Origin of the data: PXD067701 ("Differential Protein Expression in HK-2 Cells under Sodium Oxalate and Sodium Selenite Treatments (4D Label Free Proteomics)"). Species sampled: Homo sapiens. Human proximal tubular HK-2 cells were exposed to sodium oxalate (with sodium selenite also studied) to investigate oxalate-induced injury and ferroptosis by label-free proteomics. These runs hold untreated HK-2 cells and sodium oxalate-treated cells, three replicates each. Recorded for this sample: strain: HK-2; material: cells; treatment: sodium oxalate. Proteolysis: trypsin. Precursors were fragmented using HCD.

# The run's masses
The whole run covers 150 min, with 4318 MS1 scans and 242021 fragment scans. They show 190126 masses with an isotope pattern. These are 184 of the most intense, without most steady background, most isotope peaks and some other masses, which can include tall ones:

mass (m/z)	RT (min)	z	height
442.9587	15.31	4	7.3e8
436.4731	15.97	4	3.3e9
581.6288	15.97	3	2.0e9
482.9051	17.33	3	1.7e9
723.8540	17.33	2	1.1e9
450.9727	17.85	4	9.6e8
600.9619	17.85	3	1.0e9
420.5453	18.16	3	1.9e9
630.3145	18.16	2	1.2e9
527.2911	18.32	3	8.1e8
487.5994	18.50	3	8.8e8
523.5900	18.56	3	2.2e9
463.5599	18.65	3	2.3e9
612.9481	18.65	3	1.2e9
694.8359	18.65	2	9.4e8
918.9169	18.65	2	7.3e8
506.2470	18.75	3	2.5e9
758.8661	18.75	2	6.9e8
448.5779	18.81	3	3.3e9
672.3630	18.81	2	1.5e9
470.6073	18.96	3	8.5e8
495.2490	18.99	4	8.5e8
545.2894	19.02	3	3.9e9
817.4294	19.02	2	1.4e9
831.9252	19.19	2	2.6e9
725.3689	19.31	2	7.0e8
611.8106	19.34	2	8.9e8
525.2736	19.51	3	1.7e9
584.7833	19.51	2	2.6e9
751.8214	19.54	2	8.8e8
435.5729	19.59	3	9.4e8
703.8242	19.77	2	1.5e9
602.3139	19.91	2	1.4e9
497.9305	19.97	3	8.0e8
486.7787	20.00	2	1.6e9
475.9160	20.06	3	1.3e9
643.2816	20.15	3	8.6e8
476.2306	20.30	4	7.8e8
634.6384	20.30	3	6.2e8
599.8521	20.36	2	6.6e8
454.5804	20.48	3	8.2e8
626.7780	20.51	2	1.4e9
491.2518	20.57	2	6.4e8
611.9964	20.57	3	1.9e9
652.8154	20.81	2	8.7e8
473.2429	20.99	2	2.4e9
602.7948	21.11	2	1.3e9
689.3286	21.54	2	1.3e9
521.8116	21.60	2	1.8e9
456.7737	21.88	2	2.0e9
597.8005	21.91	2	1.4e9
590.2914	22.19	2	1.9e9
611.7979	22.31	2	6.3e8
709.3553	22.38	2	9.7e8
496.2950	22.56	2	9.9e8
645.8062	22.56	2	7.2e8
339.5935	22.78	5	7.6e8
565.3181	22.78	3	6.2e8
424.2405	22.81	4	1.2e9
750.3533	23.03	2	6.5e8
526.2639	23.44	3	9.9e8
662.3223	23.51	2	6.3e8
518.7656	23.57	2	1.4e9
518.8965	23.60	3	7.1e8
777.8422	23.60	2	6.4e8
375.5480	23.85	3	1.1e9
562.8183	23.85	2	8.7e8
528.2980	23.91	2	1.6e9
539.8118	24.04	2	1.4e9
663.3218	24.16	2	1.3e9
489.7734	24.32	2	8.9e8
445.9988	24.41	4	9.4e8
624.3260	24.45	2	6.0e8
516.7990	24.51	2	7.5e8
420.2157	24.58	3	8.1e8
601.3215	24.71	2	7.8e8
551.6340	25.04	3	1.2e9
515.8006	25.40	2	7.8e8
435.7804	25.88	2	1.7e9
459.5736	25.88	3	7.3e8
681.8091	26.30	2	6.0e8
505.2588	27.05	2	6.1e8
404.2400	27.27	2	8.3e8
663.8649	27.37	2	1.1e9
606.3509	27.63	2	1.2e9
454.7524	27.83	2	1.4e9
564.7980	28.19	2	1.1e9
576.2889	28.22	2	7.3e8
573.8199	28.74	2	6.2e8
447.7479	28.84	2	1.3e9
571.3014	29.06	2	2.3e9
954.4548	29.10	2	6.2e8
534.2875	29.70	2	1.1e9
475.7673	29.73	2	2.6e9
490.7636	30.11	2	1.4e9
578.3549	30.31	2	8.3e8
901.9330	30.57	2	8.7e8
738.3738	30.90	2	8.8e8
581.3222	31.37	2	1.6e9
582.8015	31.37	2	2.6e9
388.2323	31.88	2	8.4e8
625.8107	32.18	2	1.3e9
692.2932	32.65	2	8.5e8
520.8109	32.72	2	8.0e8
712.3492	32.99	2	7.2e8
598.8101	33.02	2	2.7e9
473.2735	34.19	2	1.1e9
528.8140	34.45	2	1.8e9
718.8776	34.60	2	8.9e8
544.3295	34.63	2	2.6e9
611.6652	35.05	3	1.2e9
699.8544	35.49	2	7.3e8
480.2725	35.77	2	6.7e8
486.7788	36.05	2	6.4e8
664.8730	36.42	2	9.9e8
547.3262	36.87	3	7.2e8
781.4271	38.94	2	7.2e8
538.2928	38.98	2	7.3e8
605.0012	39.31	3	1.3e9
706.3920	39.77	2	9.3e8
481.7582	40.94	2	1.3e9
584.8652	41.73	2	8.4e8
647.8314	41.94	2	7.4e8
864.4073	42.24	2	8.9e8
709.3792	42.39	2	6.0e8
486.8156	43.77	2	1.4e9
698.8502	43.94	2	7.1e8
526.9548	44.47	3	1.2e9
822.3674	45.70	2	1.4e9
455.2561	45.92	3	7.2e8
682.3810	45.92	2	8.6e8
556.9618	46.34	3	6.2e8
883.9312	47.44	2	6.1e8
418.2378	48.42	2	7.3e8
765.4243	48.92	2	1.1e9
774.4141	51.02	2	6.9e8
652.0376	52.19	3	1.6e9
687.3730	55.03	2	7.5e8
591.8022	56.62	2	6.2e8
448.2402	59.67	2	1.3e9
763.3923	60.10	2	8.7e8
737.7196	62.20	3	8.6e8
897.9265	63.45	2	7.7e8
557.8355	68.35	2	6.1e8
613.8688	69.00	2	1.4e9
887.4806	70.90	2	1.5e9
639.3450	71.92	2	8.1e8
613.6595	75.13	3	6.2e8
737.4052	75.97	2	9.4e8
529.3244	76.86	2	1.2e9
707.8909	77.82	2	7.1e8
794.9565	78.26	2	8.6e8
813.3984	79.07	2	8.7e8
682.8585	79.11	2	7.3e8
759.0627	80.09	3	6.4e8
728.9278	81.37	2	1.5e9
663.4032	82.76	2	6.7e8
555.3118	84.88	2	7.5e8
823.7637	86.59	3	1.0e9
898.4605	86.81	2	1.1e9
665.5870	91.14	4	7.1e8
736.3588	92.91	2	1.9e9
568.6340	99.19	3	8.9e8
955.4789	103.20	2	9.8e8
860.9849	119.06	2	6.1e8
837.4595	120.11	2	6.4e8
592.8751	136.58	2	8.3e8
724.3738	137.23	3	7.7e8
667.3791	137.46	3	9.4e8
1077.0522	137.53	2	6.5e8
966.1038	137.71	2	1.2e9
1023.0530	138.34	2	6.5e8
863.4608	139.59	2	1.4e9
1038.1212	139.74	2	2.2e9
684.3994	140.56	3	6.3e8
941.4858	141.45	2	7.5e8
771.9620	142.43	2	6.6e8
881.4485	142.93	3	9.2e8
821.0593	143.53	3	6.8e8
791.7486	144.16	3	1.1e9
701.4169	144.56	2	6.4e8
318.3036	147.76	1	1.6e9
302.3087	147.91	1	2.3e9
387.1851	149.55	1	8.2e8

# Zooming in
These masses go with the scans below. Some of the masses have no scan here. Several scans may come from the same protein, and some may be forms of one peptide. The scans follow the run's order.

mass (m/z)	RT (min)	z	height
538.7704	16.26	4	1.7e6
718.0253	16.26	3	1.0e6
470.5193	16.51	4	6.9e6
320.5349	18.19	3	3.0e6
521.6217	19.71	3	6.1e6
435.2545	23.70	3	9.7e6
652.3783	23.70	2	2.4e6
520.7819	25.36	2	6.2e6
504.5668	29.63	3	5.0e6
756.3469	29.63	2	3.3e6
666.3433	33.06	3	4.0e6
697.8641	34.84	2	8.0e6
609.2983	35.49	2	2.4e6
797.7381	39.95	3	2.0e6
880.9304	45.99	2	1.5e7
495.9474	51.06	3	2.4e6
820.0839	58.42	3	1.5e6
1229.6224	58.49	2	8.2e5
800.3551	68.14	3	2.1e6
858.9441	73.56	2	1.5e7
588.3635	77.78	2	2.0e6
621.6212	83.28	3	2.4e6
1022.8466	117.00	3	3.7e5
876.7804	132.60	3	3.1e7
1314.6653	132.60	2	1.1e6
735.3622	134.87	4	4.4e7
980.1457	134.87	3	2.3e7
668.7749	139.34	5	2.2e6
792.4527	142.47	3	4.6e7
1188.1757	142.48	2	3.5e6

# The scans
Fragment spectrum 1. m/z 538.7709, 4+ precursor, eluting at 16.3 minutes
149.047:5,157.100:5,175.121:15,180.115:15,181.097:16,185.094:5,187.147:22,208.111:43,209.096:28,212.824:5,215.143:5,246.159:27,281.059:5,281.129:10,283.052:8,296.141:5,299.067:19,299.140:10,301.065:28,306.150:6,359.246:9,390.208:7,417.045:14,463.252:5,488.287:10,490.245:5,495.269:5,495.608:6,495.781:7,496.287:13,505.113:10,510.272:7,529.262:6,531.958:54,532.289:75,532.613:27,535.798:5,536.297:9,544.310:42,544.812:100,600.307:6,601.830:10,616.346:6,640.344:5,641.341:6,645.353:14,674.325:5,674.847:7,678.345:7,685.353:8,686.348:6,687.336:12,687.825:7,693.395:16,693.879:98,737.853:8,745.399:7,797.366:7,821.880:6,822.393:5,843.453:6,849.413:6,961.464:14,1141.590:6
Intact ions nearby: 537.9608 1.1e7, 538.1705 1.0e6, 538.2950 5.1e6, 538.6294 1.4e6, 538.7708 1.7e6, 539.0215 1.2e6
Proposed peptide: TLAHSPATSSTHSEEGAEAIR
Match confidence: probable
Close rivals: none
Peaks accounted for: y1 at 175.121, a2 at 187.147, b2 at 215.143, y3 at 359.246, b8^2 at 390.208, y4 at 488.287, b5 at 510.272, y6 at 616.346, b7 at 678.345, y13^2 at 687.336, y14^2 at 737.853, y7 at 745.399, b16^2 at 797.366, y16^2 at 821.880, y9 at 961.464

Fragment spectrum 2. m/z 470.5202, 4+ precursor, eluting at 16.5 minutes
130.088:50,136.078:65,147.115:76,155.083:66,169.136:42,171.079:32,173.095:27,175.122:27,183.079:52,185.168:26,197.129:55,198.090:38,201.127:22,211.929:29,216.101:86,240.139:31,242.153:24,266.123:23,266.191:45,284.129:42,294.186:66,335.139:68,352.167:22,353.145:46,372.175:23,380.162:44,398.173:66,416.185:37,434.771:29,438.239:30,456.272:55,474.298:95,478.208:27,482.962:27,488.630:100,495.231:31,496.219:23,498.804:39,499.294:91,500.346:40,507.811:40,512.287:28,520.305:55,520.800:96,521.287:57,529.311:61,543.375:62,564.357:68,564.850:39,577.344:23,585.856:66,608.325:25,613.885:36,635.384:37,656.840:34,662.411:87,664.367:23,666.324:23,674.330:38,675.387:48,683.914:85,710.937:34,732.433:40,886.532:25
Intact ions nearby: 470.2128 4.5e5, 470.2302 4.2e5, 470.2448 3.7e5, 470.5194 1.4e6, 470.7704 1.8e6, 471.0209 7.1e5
Proposed peptide: EATNPPVIQEEKPK(carb)KK
Match confidence: outside chance
Close rivals: EATNPPVIQEEKPKK(carb)K, outside chance
Peaks accounted for under the best match: y1-NH3 at 130.088, y1 at 147.115, a2 at 173.095, b2-H2O at 183.079, b3-H2O at 284.129, int. PPV at 294.186, b4-H2O at 398.173, b4 at 416.185, y11^3 at 456.272, y12^3 at 488.630, b5-H2O at 495.231, b5-NH3 at 496.219, y8-H2O^2 at 520.305, y8-NH3^2 at 520.800, y8^2 at 529.311, y4 at 543.375, y9-NH3^2 at 577.344, y9^2 at 585.856, y10^2 at 635.384, y11-NH3^2 at 675.387, y11^2 at 683.914, y12^2 at 732.433

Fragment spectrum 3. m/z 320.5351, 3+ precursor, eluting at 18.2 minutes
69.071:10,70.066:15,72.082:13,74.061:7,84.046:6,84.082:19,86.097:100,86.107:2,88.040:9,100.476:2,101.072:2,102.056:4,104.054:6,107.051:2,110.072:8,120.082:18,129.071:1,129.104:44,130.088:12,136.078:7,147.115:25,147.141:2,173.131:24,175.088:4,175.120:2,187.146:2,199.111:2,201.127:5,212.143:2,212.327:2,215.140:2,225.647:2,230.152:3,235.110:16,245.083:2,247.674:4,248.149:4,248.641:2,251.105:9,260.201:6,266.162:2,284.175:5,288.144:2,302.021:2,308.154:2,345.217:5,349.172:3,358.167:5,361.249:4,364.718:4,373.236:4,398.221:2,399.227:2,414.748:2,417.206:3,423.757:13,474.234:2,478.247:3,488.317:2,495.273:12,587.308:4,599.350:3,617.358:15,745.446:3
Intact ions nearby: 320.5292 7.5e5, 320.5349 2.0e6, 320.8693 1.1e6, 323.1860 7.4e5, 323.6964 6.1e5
Proposed peptide: LTKEDIIK
Match confidence: secure
Close rivals: none
Peaks accounted for: y1^2 at 74.061, imm(E-H2O) at 84.046, imm(K-NH3) at 84.082, imm(L/I) at 86.097, imm(D) at 88.040, imm(E) at 102.056, y1-H2O at 129.104, y1-NH3 at 130.088, y1 at 147.115, y3^2 at 187.146, b2 at 215.140, y2 at 260.201, int. EDI at 358.167, y6-NH3^2 at 364.718, y6^2 at 373.236, y7-H2O^2 at 414.748, y7^2 at 423.757, y4 at 488.317, b5 at 587.308, y5-H2O at 599.350, y5 at 617.358, y6 at 745.446

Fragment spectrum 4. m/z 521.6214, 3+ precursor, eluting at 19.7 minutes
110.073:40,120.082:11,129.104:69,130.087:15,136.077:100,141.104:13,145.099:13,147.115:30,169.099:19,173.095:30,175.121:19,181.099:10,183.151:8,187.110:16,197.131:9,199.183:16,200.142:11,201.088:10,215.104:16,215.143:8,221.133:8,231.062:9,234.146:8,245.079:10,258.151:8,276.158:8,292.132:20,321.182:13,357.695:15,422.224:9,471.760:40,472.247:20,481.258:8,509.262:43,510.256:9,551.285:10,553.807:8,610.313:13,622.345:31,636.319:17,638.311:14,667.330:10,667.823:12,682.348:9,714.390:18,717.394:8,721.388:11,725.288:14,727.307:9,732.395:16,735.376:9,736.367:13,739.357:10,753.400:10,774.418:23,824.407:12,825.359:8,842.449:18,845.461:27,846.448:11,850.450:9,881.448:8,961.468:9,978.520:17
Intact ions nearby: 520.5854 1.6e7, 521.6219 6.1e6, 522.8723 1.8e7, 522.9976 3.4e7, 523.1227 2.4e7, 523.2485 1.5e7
Proposed peptide: VDELKQEVISTSSK
Match confidence: secure
Close rivals: none
Peaks accounted for: y1-H2O at 129.104, y1-NH3 at 130.087, y1 at 147.115, a2 at 187.110, b2 at 215.104, y2 at 234.146, y3 at 321.182, y4 at 422.224, y9-NH3^2 at 481.258, y5 at 509.262, y10^2 at 553.807, y6 at 622.345, y13^2 at 732.395, b7-H2O at 824.407, y8 at 850.450, y9-NH3 at 961.468, y9 at 978.520

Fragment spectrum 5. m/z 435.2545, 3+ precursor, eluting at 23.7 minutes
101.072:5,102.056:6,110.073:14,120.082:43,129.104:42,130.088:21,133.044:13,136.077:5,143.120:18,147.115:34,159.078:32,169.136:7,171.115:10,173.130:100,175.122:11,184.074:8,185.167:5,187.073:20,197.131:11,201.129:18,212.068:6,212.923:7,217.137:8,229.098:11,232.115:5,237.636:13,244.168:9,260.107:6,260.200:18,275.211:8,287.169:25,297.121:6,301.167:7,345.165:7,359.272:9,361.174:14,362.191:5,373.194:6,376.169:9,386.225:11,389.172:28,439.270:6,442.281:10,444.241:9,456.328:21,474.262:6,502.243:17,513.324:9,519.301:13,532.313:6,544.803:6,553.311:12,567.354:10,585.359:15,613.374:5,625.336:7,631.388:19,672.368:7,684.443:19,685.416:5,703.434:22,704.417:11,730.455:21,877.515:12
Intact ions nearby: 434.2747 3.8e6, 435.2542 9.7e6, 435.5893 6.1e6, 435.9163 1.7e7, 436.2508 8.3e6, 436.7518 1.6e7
Proposed peptide: GGHHIVALC(cam)VLK
Match confidence: secure
Close rivals: none
Peaks accounted for: imm(H) at 110.073, y1-H2O at 129.104, y1-NH3 at 130.088, imm(C(cam)) at 133.044, y1 at 147.115, y2 at 260.200, b6^2 at 301.167, y3 at 359.272, a4 at 361.174, b4 at 389.172, y4 at 519.301, b7 at 672.368, y6 at 703.434

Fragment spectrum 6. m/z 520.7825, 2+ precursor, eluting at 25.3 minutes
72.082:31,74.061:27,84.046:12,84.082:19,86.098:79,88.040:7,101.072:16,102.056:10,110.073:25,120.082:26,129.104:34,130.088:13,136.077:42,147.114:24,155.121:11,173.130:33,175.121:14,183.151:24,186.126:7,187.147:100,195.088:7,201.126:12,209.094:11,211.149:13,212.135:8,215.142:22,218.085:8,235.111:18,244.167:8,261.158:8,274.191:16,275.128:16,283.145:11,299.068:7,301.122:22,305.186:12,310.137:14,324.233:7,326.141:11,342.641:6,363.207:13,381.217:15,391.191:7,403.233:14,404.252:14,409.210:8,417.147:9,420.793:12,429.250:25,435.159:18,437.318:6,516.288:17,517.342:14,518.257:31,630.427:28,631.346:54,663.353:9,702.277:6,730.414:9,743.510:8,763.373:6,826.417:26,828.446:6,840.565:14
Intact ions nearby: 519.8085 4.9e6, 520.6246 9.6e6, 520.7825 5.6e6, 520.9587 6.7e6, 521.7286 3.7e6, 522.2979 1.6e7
Proposed peptide: TIYFSPANK
Match confidence: secure
Close rivals: none
Peaks accounted for: a1 at 74.061, imm(K-NH3) at 84.082, imm(L/I) at 86.098, imm(F) at 120.082, y1-H2O at 129.104, y1-NH3 at 130.088, imm(Y) at 136.077, y1 at 147.114, a2 at 187.147, b2 at 215.142, y2 at 261.158, int. PAN at 283.145, y4 at 429.250, y5 at 516.288, y6 at 663.353, y7 at 826.417

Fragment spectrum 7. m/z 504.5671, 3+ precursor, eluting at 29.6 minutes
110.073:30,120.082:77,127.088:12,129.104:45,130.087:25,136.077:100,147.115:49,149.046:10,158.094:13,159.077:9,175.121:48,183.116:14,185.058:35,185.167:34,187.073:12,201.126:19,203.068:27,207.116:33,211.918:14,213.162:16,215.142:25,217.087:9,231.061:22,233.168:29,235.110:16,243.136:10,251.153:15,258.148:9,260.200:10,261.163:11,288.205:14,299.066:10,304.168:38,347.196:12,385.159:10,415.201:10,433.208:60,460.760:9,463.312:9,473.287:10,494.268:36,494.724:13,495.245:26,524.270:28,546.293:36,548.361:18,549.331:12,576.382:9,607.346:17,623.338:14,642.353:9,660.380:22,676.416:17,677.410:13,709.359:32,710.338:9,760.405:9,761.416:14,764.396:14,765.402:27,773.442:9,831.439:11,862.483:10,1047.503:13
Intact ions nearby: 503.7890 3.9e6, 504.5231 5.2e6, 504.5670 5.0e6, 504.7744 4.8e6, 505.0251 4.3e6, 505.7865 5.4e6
Proposed peptide: DDSFSEAHSEFLK
Match confidence: probable
Close rivals: none
Peaks accounted for: imm(H) at 110.073, imm(F) at 120.082, y1-H2O at 129.104, y1-NH3 at 130.087, y1 at 147.115, a2 at 203.068, b2 at 231.061, y2 at 260.200, y5 at 623.338, y6 at 760.405, y7 at 831.439, y9 at 1047.503

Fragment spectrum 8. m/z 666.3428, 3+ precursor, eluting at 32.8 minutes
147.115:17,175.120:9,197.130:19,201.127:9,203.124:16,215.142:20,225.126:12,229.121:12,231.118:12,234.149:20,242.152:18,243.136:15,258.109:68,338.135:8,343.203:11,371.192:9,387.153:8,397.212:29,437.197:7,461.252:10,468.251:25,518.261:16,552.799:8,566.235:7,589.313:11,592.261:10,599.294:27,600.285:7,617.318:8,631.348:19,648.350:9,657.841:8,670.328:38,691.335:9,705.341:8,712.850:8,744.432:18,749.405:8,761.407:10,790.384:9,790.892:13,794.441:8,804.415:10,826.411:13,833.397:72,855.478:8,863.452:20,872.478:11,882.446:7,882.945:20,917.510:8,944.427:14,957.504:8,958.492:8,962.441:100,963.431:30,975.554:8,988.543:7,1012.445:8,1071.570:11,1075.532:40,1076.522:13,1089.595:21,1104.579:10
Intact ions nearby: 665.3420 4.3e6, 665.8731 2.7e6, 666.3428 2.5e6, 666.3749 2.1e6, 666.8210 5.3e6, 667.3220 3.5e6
Proposed peptide: EPRPNEEC(cam)LQILGNAEK
Match confidence: probable
Close rivals: none
Peaks accounted for: y1 at 147.115, y5 at 518.261, y6 at 631.348, b6-H2O at 705.341, y7 at 744.432, y8-NH3 at 855.478, y8 at 872.478
Looks chimeric with: GAEIEYAMAYSK [z=2] - y2 at 234.149, b3 at 258.109, y3 at 397.212, y4 at 468.251, y5 at 599.294, y6 at 670.328, y7 at 833.397, y8 at 962.441

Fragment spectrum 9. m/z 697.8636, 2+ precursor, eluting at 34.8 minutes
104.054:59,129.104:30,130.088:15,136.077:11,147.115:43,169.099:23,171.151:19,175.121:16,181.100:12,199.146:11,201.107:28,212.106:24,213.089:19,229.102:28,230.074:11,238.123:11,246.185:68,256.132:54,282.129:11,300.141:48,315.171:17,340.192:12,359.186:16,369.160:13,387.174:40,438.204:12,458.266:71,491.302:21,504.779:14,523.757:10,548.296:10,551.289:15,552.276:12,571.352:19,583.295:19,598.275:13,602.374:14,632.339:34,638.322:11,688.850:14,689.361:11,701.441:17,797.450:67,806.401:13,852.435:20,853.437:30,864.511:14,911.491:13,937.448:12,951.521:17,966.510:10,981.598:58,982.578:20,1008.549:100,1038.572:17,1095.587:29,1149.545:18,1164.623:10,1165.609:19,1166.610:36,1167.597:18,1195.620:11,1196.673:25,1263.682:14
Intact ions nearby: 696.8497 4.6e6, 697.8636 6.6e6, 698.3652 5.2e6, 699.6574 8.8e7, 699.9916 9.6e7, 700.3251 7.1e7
Proposed peptide: MPASPNPELPDVK
Match confidence: secure
Close rivals: none
Peaks accounted for: imm(M) at 104.054, y1-H2O at 129.104, y1-NH3 at 130.088, y1 at 147.115, int. PA at 169.099, a2 at 201.107, int. PN at 212.106, int. PD at 213.089, b2 at 229.102, int. PAS-H2O at 238.123, y2 at 246.185, int. PAS at 256.132, b3-H2O at 282.129, b3 at 300.141, int. PEL at 340.192, b4-H2O at 369.160, b4 at 387.174, int. PNPE at 438.204, y4 at 458.266, y9^2 at 504.779, y10^2 at 548.296, int. PNPEL at 551.289, int. PELPD at 552.276, y5 at 571.352, b6 at 598.275, y12^2 at 632.339, p-H2O^2 at 688.850, y7 at 797.450, y8 at 911.491, b9 at 937.448, y9 at 1008.549, y10 at 1095.587, b11 at 1149.545, y11 at 1166.610, y12 at 1263.682

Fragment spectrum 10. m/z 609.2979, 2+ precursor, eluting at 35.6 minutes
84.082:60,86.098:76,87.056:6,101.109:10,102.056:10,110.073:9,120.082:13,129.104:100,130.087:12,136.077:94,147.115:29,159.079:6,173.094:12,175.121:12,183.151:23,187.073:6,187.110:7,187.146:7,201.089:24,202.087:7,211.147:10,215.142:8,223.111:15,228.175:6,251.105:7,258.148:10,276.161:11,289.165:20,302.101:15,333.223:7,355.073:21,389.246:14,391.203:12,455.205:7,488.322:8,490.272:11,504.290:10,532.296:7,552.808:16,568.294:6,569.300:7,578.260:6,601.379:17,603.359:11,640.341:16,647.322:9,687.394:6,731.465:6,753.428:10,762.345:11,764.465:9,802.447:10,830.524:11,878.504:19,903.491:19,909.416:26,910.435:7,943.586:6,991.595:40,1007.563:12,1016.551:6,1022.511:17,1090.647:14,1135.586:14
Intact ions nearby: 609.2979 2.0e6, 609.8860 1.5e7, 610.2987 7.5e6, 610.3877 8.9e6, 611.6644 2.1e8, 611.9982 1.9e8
Proposed peptide: DADYLAAWHR
Match confidence: probable
Close rivals: none
Peaks accounted for: imm(L/I) at 86.098, imm(H) at 110.073, imm(Y) at 136.077, a2 at 159.079, y1 at 175.121, b2 at 187.073, b3 at 302.101, y4 at 569.300, y5 at 640.341, y6 at 753.428

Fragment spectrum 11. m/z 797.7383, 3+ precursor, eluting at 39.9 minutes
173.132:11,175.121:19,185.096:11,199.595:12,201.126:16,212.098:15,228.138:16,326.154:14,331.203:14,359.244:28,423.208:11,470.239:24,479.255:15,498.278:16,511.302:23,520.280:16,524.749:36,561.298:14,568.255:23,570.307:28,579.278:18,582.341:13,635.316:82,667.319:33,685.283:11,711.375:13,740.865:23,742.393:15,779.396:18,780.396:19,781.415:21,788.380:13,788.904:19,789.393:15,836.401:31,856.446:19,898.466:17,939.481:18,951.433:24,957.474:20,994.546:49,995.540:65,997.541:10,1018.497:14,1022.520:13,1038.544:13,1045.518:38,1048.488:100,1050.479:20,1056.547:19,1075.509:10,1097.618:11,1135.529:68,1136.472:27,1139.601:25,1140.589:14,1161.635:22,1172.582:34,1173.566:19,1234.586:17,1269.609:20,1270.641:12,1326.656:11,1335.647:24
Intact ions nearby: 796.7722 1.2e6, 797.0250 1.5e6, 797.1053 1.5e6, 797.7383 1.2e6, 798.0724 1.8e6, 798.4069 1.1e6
Proposed peptide: IGHTGYLNTVTVSPDGSLC(cam)ASGGK
Match confidence: probable
Close rivals: none
Peaks accounted for: b9-H2O^2 at 470.239, b9^2 at 479.255, y11^2 at 524.749, y12^2 at 568.255, b11-H2O^2 at 570.307, b7 at 742.393, y9 at 836.401, b8 at 856.446, b18-NH3^2 at 898.466, b9-H2O at 939.481, y10 at 951.433, b9 at 957.474, b20^2 at 1022.520, b10-H2O at 1038.544, y11 at 1048.488, b10 at 1056.547, y12 at 1135.529, b11-H2O at 1139.601, b11-NH3 at 1140.589, y13 at 1234.586, b13-NH3 at 1326.656, y14 at 1335.647

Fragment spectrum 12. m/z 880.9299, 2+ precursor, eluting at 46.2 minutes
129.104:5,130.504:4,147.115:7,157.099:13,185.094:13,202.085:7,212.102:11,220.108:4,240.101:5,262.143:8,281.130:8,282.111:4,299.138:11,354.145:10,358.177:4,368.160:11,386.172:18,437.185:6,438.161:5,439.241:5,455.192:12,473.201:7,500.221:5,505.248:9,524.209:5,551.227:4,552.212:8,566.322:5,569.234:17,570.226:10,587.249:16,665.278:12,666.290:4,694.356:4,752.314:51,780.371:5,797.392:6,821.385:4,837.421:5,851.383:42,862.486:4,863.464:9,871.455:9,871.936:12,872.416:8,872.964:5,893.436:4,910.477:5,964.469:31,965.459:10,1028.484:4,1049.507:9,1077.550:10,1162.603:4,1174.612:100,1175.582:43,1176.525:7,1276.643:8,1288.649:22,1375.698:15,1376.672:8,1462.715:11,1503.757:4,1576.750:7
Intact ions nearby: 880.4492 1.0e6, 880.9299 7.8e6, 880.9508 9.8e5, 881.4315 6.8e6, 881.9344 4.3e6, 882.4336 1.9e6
Proposed peptide: SPNSSNPIIVSC(cam)GWDK
Match confidence: secure
Close rivals: none
Peaks accounted for: y1-H2O at 129.104, y1 at 147.115, a2 at 157.099, b2 at 185.094, int. NS at 202.085, y2 at 262.143, b3-H2O at 281.130, b3-NH3 at 282.111, b3 at 299.138, a4 at 358.177, b4-H2O at 368.160, b4 at 386.172, b5-H2O at 455.192, b5 at 473.201, y4 at 505.248, b6-H2O at 569.234, b6-NH3 at 570.226, b6 at 587.249, y5 at 665.278, b7-H2O at 666.290, y6 at 752.314, y14-NH3^2 at 780.371, b8 at 797.392, y15^2 at 837.421, y7 at 851.383, p-NH3^2 at 872.416, b9 at 910.477, y8 at 964.469, y9 at 1077.550, y10 at 1174.612, y11 at 1288.649, y12 at 1375.698, y13 at 1462.715, y14 at 1576.750

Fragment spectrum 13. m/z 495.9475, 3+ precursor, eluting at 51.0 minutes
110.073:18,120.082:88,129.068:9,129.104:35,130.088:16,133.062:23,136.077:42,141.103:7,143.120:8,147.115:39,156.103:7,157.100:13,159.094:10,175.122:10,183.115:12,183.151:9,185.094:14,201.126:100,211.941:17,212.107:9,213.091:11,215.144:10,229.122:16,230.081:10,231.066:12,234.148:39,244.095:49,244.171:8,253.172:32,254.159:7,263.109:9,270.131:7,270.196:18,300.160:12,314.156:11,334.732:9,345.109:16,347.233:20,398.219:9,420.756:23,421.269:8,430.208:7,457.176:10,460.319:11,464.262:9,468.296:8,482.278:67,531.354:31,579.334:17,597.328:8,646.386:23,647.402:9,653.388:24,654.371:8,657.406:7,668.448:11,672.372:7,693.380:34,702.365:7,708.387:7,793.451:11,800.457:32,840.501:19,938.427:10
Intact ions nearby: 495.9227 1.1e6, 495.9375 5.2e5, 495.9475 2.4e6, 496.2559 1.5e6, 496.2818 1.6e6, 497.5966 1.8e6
Proposed peptide: LRPDPNFDALISK
Match confidence: secure
Close rivals: none
Peaks accounted for: imm(F) at 120.082, y1-H2O at 129.104, y1-NH3 at 130.088, y1 at 147.115, b3-H2O^2 at 175.122, y2 at 234.148, b2-NH3 at 253.172, b2 at 270.196, int. DAL at 300.160, y3 at 347.233, y4 at 460.319, b4 at 482.278, y5 at 531.354, b5 at 579.334, y6 at 646.386, b6 at 693.380, y7 at 793.451

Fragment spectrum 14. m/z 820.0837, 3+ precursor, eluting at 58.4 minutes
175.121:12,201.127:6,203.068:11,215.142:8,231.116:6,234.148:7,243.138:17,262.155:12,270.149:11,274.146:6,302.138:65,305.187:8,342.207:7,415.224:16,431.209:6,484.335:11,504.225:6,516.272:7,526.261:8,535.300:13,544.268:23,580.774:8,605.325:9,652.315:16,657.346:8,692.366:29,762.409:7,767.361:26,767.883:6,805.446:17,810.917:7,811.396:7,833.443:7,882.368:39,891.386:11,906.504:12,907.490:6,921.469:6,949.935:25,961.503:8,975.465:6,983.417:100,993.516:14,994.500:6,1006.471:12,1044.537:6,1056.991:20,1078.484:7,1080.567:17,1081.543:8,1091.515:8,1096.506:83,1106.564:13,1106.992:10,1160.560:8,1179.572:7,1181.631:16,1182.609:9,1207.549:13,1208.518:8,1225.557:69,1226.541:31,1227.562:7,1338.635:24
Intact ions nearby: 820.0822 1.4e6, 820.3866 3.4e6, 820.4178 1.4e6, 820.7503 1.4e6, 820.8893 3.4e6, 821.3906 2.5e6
Proposed peptide: MSGDLSSNVTVSVTSSTISSNVASK
Match confidence: probable
Close rivals: none
Peaks accounted for: y2 at 234.148, y3 at 305.187, b5 at 504.225, y6 at 605.325, y7 at 692.366, y8 at 805.446, b9 at 891.386, y9 at 906.504, y10 at 993.516, y11 at 1080.567, b11 at 1091.515, b12-H2O at 1160.560, y12 at 1181.631

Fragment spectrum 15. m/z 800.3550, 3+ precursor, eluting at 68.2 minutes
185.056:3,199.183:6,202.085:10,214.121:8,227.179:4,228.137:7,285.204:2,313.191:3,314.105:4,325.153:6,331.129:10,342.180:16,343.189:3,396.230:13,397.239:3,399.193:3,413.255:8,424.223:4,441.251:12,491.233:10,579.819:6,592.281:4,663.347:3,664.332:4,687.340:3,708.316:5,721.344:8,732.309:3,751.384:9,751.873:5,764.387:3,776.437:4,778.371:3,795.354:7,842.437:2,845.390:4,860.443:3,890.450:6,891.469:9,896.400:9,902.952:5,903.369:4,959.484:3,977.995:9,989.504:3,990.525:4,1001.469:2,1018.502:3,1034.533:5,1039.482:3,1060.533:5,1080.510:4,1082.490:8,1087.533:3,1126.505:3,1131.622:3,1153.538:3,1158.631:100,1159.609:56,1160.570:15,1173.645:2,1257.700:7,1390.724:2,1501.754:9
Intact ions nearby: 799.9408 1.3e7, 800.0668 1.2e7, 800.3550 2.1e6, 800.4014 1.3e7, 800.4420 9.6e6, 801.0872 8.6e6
Proposed peptide: GGGFGGGSSFGGGSGFSGGGFGGGGFGGGR
Match confidence: uncertain
Close rivals: none
Peaks accounted for: y9 at 721.344, y22-NH3^2 at 903.369, y13 at 1039.482, y14 at 1126.505

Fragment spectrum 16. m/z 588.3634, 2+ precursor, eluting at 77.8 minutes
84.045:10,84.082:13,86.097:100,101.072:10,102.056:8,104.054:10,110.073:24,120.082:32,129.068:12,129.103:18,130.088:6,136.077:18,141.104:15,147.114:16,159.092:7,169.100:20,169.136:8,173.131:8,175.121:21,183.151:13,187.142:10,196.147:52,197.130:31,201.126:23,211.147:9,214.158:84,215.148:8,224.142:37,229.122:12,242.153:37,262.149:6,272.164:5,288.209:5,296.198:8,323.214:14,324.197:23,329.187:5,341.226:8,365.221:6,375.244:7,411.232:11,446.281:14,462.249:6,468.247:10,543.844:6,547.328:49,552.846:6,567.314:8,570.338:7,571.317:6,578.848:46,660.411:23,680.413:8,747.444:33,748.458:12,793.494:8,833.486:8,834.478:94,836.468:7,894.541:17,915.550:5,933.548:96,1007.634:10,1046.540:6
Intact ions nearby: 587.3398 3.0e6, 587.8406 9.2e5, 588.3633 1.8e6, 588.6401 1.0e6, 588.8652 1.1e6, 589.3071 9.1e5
Proposed peptide: APLTLLVGYTK
Match confidence: secure
Close rivals: none
Peaks accounted for: imm(K-NH3) at 84.082, imm(L/I) at 86.097, y1-H2O at 129.103, y1-NH3 at 130.088, imm(Y) at 136.077, a2 at 141.104, y1 at 147.114, b2 at 169.100, b4-H2O at 365.221, y3 at 411.232, y4 at 468.247, y10-H2O^2 at 543.844, y10^2 at 552.846, y5 at 567.314, y6 at 680.413, y7 at 793.494, y8 at 894.541, y9 at 1007.634

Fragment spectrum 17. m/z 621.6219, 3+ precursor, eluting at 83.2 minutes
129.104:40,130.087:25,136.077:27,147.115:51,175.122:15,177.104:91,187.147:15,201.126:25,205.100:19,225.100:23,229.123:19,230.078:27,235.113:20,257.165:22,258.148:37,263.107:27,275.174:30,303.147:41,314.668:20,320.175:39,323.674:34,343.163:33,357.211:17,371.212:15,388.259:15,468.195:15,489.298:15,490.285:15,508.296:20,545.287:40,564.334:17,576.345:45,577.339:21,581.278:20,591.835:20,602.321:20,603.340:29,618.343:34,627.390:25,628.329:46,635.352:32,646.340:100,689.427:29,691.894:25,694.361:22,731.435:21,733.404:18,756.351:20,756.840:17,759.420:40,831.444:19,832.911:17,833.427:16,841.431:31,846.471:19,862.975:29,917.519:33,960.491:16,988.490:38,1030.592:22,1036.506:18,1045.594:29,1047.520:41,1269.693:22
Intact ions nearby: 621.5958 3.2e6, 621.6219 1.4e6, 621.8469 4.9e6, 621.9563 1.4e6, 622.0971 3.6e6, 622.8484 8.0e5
Compared with scan 7, this peptide measures about 351.16 Da heavier. Shared peaks include scan 7's y1, y7 and y9.
Proposed peptide: GFFDDSFSEAHSEFLK
Match confidence: probable
Close rivals: none
Peaks accounted for: y1-H2O at 129.104, y1-NH3 at 130.087, y1 at 147.115, a2 at 177.104, b2 at 205.100, y13^2 at 756.351, y7 at 831.444, y8 at 960.491, y9 at 1047.520

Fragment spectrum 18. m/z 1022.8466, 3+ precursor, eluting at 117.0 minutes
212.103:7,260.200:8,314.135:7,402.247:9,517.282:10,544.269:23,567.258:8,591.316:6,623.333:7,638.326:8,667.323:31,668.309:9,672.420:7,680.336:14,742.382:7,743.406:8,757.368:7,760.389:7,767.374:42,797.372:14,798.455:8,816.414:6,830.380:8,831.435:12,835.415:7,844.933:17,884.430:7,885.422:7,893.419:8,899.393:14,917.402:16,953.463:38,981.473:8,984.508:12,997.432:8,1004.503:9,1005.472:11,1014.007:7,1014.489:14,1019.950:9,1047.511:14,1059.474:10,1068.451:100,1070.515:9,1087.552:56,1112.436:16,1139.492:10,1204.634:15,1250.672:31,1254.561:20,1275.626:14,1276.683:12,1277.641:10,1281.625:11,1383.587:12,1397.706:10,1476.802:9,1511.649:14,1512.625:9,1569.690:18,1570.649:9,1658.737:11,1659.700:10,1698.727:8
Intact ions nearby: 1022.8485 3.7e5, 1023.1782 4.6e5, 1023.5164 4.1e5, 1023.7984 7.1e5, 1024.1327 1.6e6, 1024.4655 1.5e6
Compared with scan 7, this peptide measures about 1554.84 Da heavier. Recurring here: scan 7's y2, y5, y6, y7 and y9.
Proposed peptide: KFISDKDASIVGFFDDSFSEAHSEFLK
Match confidence: probable
Close rivals: none
Peaks accounted for: y2 at 260.200, b5 at 591.316, y5 at 623.333, y6-H2O at 742.382, y6 at 760.389, b7-H2O at 816.414, y7 at 831.435, b16-H2O^2 at 884.430, y24^3 at 893.419, y9 at 1047.511, b11 at 1204.634, y11 at 1281.625, y13 at 1511.649, y14 at 1658.737

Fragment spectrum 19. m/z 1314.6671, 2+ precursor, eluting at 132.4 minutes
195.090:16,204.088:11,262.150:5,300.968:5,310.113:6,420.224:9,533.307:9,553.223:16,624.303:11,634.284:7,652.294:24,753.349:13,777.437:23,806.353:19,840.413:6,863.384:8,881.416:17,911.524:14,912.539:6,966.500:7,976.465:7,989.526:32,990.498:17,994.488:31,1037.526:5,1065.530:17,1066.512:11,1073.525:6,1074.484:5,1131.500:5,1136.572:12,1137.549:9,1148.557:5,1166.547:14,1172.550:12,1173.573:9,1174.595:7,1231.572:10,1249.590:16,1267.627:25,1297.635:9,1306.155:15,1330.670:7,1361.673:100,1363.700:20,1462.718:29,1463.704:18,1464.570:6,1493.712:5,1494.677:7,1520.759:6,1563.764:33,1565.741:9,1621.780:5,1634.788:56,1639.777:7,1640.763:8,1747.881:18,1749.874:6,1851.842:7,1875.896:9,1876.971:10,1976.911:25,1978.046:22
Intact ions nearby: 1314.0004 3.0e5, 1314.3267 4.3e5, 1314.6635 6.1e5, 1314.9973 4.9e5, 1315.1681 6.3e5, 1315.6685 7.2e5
Proposed peptide: GHN(deam)GWVTQIATTPQFPDMILSASR
Match confidence: secure
Close rivals: none
Peaks accounted for: b2 at 195.090, y2 at 262.150, b3 at 310.113, y4 at 420.224, y5 at 533.307, b5 at 553.223, b6-H2O at 634.284, b6 at 652.294, y7 at 777.437, b8-H2O at 863.384, b9-H2O at 976.465, y9 at 989.526, b9 at 994.488, b10 at 1065.530, y10 at 1136.572, b21^2 at 1148.557, b11 at 1166.547, b12-H2O at 1249.590, b12 at 1267.627, p-NH3^2 at 1306.155, y12 at 1361.673, y13 at 1462.718, y14 at 1563.764, b15-H2O at 1621.780, y15 at 1634.788, b15 at 1639.777, y16 at 1747.881, b17 at 1851.842

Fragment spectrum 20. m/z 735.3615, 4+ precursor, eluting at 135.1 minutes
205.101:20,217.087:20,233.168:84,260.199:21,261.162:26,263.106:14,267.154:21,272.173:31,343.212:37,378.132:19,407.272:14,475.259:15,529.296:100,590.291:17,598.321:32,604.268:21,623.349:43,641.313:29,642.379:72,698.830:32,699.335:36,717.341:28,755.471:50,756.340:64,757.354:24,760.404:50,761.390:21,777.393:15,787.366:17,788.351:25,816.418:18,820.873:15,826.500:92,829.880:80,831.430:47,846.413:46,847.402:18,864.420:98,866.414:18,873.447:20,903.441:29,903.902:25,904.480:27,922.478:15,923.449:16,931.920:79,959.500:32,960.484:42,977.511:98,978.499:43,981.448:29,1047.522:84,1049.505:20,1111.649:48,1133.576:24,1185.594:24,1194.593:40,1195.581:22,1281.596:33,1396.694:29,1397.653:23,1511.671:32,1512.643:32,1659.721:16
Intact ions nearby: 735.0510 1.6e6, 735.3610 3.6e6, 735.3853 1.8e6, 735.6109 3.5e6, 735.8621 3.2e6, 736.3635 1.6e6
Compared with scan 18, the neutral mass is about 128.10 Da lighter. Shared peaks include scan 18's y2, y6, y7, y9 and y13.
Proposed peptide: FISDKDASIVGFFDDSFSEAHSEFLK
Match confidence: secure
Close rivals: none
Peaks accounted for: a2 at 233.168, y2 at 260.199, b2 at 261.162, int. FD at 263.106, int. FDD at 378.132, y3 at 407.272, y5 at 623.349, y11^2 at 641.313, y12^2 at 698.830, y12^2+i at 699.335, y13^2 at 756.340, y6 at 760.404, b7 at 777.393, b15-NH3^2 at 820.873, y14^2 at 829.880, y7 at 831.430, b8-H2O at 846.413, b8-NH3 at 847.402, b8 at 864.420, y16^2 at 931.920, b9-H2O at 959.500, y8 at 960.484, b9 at 977.511, y17^2 at 981.448, y9 at 1047.522, b11 at 1133.576, y10 at 1194.593, y11 at 1281.596, y13 at 1511.671

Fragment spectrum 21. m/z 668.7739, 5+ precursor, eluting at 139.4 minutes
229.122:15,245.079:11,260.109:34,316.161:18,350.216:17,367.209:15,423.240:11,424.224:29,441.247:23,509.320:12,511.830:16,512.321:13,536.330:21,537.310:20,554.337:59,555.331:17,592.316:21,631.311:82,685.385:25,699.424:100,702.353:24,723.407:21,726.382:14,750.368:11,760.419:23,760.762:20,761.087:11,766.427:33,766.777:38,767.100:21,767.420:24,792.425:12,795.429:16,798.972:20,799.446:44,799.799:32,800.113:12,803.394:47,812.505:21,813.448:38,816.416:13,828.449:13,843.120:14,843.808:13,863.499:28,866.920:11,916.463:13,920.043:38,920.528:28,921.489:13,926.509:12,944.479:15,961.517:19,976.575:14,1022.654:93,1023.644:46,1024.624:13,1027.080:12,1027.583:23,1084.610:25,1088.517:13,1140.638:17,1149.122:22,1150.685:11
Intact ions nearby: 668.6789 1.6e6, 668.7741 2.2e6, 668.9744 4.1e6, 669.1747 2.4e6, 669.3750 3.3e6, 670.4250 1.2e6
Proposed peptide: QAALGIMQMVEDTLIEHAHTKPLLPSQLVR
Match confidence: probable
Close rivals: none
Peaks accounted for: int. ED at 245.079, int. MQ at 260.109, y6^2 at 350.216, int. HTK at 367.209, b5-H2O at 423.240, b5-NH3 at 424.224, b5 at 441.247, y9^2 at 511.830, b6-H2O at 536.330, b6-NH3 at 537.310, b6 at 554.337, y6 at 699.424, y19^3 at 723.407, y20^3 at 766.427, b8-H2O at 795.429, y14^2 at 798.972, y21^3 at 799.446, y7 at 812.505, y22^3 at 843.120, y15^2 at 863.499, y16^2 at 920.043, b9 at 944.479, y17^2 at 976.575, y9 at 1022.654, y18^2 at 1027.080, y18^2+i at 1027.583, y19^2 at 1084.610, y20-NH3^2 at 1140.638, y20^2 at 1149.122

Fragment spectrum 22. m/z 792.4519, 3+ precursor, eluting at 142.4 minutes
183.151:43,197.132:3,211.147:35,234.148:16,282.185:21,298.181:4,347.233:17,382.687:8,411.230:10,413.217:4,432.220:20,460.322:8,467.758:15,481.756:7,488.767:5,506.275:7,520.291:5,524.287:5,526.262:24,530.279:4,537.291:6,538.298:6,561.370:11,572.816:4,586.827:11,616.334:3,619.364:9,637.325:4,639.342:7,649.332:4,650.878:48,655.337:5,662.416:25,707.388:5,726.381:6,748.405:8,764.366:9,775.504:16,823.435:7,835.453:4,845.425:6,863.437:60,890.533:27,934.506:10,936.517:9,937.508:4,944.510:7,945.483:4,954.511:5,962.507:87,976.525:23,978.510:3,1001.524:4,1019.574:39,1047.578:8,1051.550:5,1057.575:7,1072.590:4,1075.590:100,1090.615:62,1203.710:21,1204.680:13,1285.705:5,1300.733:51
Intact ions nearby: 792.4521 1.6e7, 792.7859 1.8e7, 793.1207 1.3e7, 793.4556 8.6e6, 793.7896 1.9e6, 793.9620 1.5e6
Proposed peptide: VPTAHLEDVLPLAEDITTILSK
Match confidence: secure
Close rivals: none
Peaks accounted for: int. LP-CO at 183.151, b2 at 197.132, int. LP at 211.147, y2 at 234.148, int. PLA at 282.185, b3 at 298.181, y3 at 347.233, int. PLAE at 411.230, b8^2 at 432.220, y4 at 460.322, b9^2 at 481.756, b5 at 506.275, int. PTAHL at 520.291, y10-NH3^2 at 537.291, b10^2 at 538.298, y5 at 561.370, b11^2 at 586.827, b6 at 619.364, int. PLAEDI at 639.342, y12^2 at 650.878, y6 at 662.416, b7 at 748.405, y7 at 775.504, b8-H2O at 845.425, b8 at 863.437, y8 at 890.533, a9 at 934.506, b9-H2O at 944.510, b9 at 962.507, y9 at 1019.574, b10-H2O at 1057.575, y10-H2O at 1072.590, b10 at 1075.590, y10 at 1090.615, y11 at 1203.710, y12 at 1300.733

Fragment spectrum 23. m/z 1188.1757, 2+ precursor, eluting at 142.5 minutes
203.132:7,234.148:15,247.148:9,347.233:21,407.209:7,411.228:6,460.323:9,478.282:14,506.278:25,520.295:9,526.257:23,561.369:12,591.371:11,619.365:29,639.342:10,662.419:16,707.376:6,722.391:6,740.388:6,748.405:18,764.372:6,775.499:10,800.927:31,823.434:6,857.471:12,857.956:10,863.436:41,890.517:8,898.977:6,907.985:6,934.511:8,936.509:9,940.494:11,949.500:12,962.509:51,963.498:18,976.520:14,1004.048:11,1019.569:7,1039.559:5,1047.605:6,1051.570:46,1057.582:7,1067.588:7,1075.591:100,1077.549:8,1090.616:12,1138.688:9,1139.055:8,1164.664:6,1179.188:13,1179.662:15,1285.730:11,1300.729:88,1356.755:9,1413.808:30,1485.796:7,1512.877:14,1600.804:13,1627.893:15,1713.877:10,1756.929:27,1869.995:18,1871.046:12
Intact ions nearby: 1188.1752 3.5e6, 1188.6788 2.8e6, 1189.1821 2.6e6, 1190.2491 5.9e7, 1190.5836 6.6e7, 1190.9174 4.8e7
Same neutral mass as scan 22, in a different charge state and at about the same time. Shared peaks include that scan's y4, y5, y6, y7, y8, y9, y10 and y12.
Proposed peptide: VPTAHLEDVLPLAEDITTILSK
Match confidence: secure
Close rivals: none
Peaks accounted for: y2 at 234.148, y3 at 347.233, int. PTAH at 407.209, int. PLAE at 411.228, y4 at 460.323, a5 at 478.282, b5 at 506.278, int. PTAHL at 520.295, int. PLAED at 526.257, y5 at 561.369, b6 at 619.365, int. PLAEDI at 639.342, y6 at 662.419, b7 at 748.405, y7 at 775.499, b15^2 at 800.927, b16^2 at 857.471, b8 at 863.436, y8 at 890.517, b17-H2O^2 at 898.977, b17^2 at 907.985, a9 at 934.511, b18-H2O^2 at 949.500, b9 at 962.509, y18^2 at 1004.048, y9 at 1019.569, y19^2 at 1039.559, b10-H2O at 1057.582, b10 at 1075.591, y10 at 1090.616, p-NH3^2 at 1179.662, b12 at 1285.730, y12 at 1300.729, b13 at 1356.755, y13 at 1413.808, b14 at 1485.796, y14 at 1512.877, b15 at 1600.804, y15 at 1627.893, b16 at 1713.877, y16 at 1756.929

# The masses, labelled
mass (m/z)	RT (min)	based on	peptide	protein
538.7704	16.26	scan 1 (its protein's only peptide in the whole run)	TLAHSPATSSTHSEEGAEAIR	AP5Z1 (rests on one peptide)
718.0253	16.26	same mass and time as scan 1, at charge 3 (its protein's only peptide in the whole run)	TLAHSPATSSTHSEEGAEAIR	AP5Z1 (rests on one peptide)
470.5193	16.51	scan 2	EATNPPVIQEEKPK(carb)KK (only a guess)	PDIA3, if the peptide is right
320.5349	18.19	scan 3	LTKEDIIK	IDE
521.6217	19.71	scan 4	VDELKQEVISTSSK	RACK1
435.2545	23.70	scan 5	GGHHIVALC(cam)VLK	HPRT1
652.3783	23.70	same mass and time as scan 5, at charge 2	GGHHIVALC(cam)VLK	HPRT1
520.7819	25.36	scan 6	TIYFSPANK	PDIA3
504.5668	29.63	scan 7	DDSFSEAHSEFLK	PDIA3
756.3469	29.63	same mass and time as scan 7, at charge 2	DDSFSEAHSEFLK	PDIA3
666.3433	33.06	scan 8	EPRPNEEC(cam)LQILGNAEK	HMGCR
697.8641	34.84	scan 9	MPASPNPELPDVK	GC of Bos taurus, a contaminant
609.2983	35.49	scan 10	DADYLAAWHR	HDAC6
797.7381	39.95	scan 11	IGHTGYLNTVTVSPDGSLC(cam)ASGGK	RACK1
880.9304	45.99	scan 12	SPNSSNPIIVSC(cam)GWDK	RACK1
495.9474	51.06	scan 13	LRPDPNFDALISK	RNF2 (or a close relative)
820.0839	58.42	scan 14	MSGDLSSNVTVSVTSSTISSNVASK	KRT2 (or a close relative), a contaminant
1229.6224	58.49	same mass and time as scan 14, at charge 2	MSGDLSSNVTVSVTSSTISSNVASK	KRT2 (or a close relative), a contaminant
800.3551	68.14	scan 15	GGGFGGGSSFGGGSGFSGGGFGGGGFGGGR (uncertain)	KRT2 (or a close relative), a contaminant, if the peptide is right
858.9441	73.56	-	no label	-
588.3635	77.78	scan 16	APLTLLVGYTK	GC of Bos taurus, a contaminant
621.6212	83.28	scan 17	GFFDDSFSEAHSEFLK	PDIA3
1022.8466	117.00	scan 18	KFISDKDASIVGFFDDSFSEAHSEFLK	PDIA3
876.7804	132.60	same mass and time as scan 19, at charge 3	GHN(deam)GWVTQIATTPQFPDMILSASR	RACK1
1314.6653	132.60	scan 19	GHN(deam)GWVTQIATTPQFPDMILSASR	RACK1
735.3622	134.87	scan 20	FISDKDASIVGFFDDSFSEAHSEFLK	PDIA3
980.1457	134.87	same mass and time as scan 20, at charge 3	FISDKDASIVGFFDDSFSEAHSEFLK	PDIA3
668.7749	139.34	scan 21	QAALGIMQMVEDTLIEHAHTKPLLPSQLVR	IDE
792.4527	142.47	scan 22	VPTAHLEDVLPLAEDITTILSK	GC of Bos taurus, a contaminant
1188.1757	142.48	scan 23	VPTAHLEDVLPLAEDITTILSK	GC of Bos taurus, a contaminant

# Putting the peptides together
- Scans 3 and 21: 2 peptides of Insulin-degrading enzyme (IDE, P14735). These scans cover residues 736-765 and 931-938 of its 1019 residues.
- Scans 4, 11, 12 and 19: 4 peptides of Small ribosomal subunit protein RACK1 (RACK1, P63244). These scans cover residues 13-36, 157-172, 189-212 and 267-280 of its 317 residues.
- Scans 6, 7, 17, 18 and 20: 5 peptides of Protein disulfide-isomerase A3 (PDIA3, P30101). These scans cover residues 147-173 and 452-460 of its 505 residues. Scan 2 may belong here too.
- Scans 9, 16, 22 and 23: 3 peptides of Vitamin D-binding protein (GC, Q3MHN5, Bos taurus), a common contaminant. These scans cover residues 170-180, 243-264 and 314-326 of its 474 residues.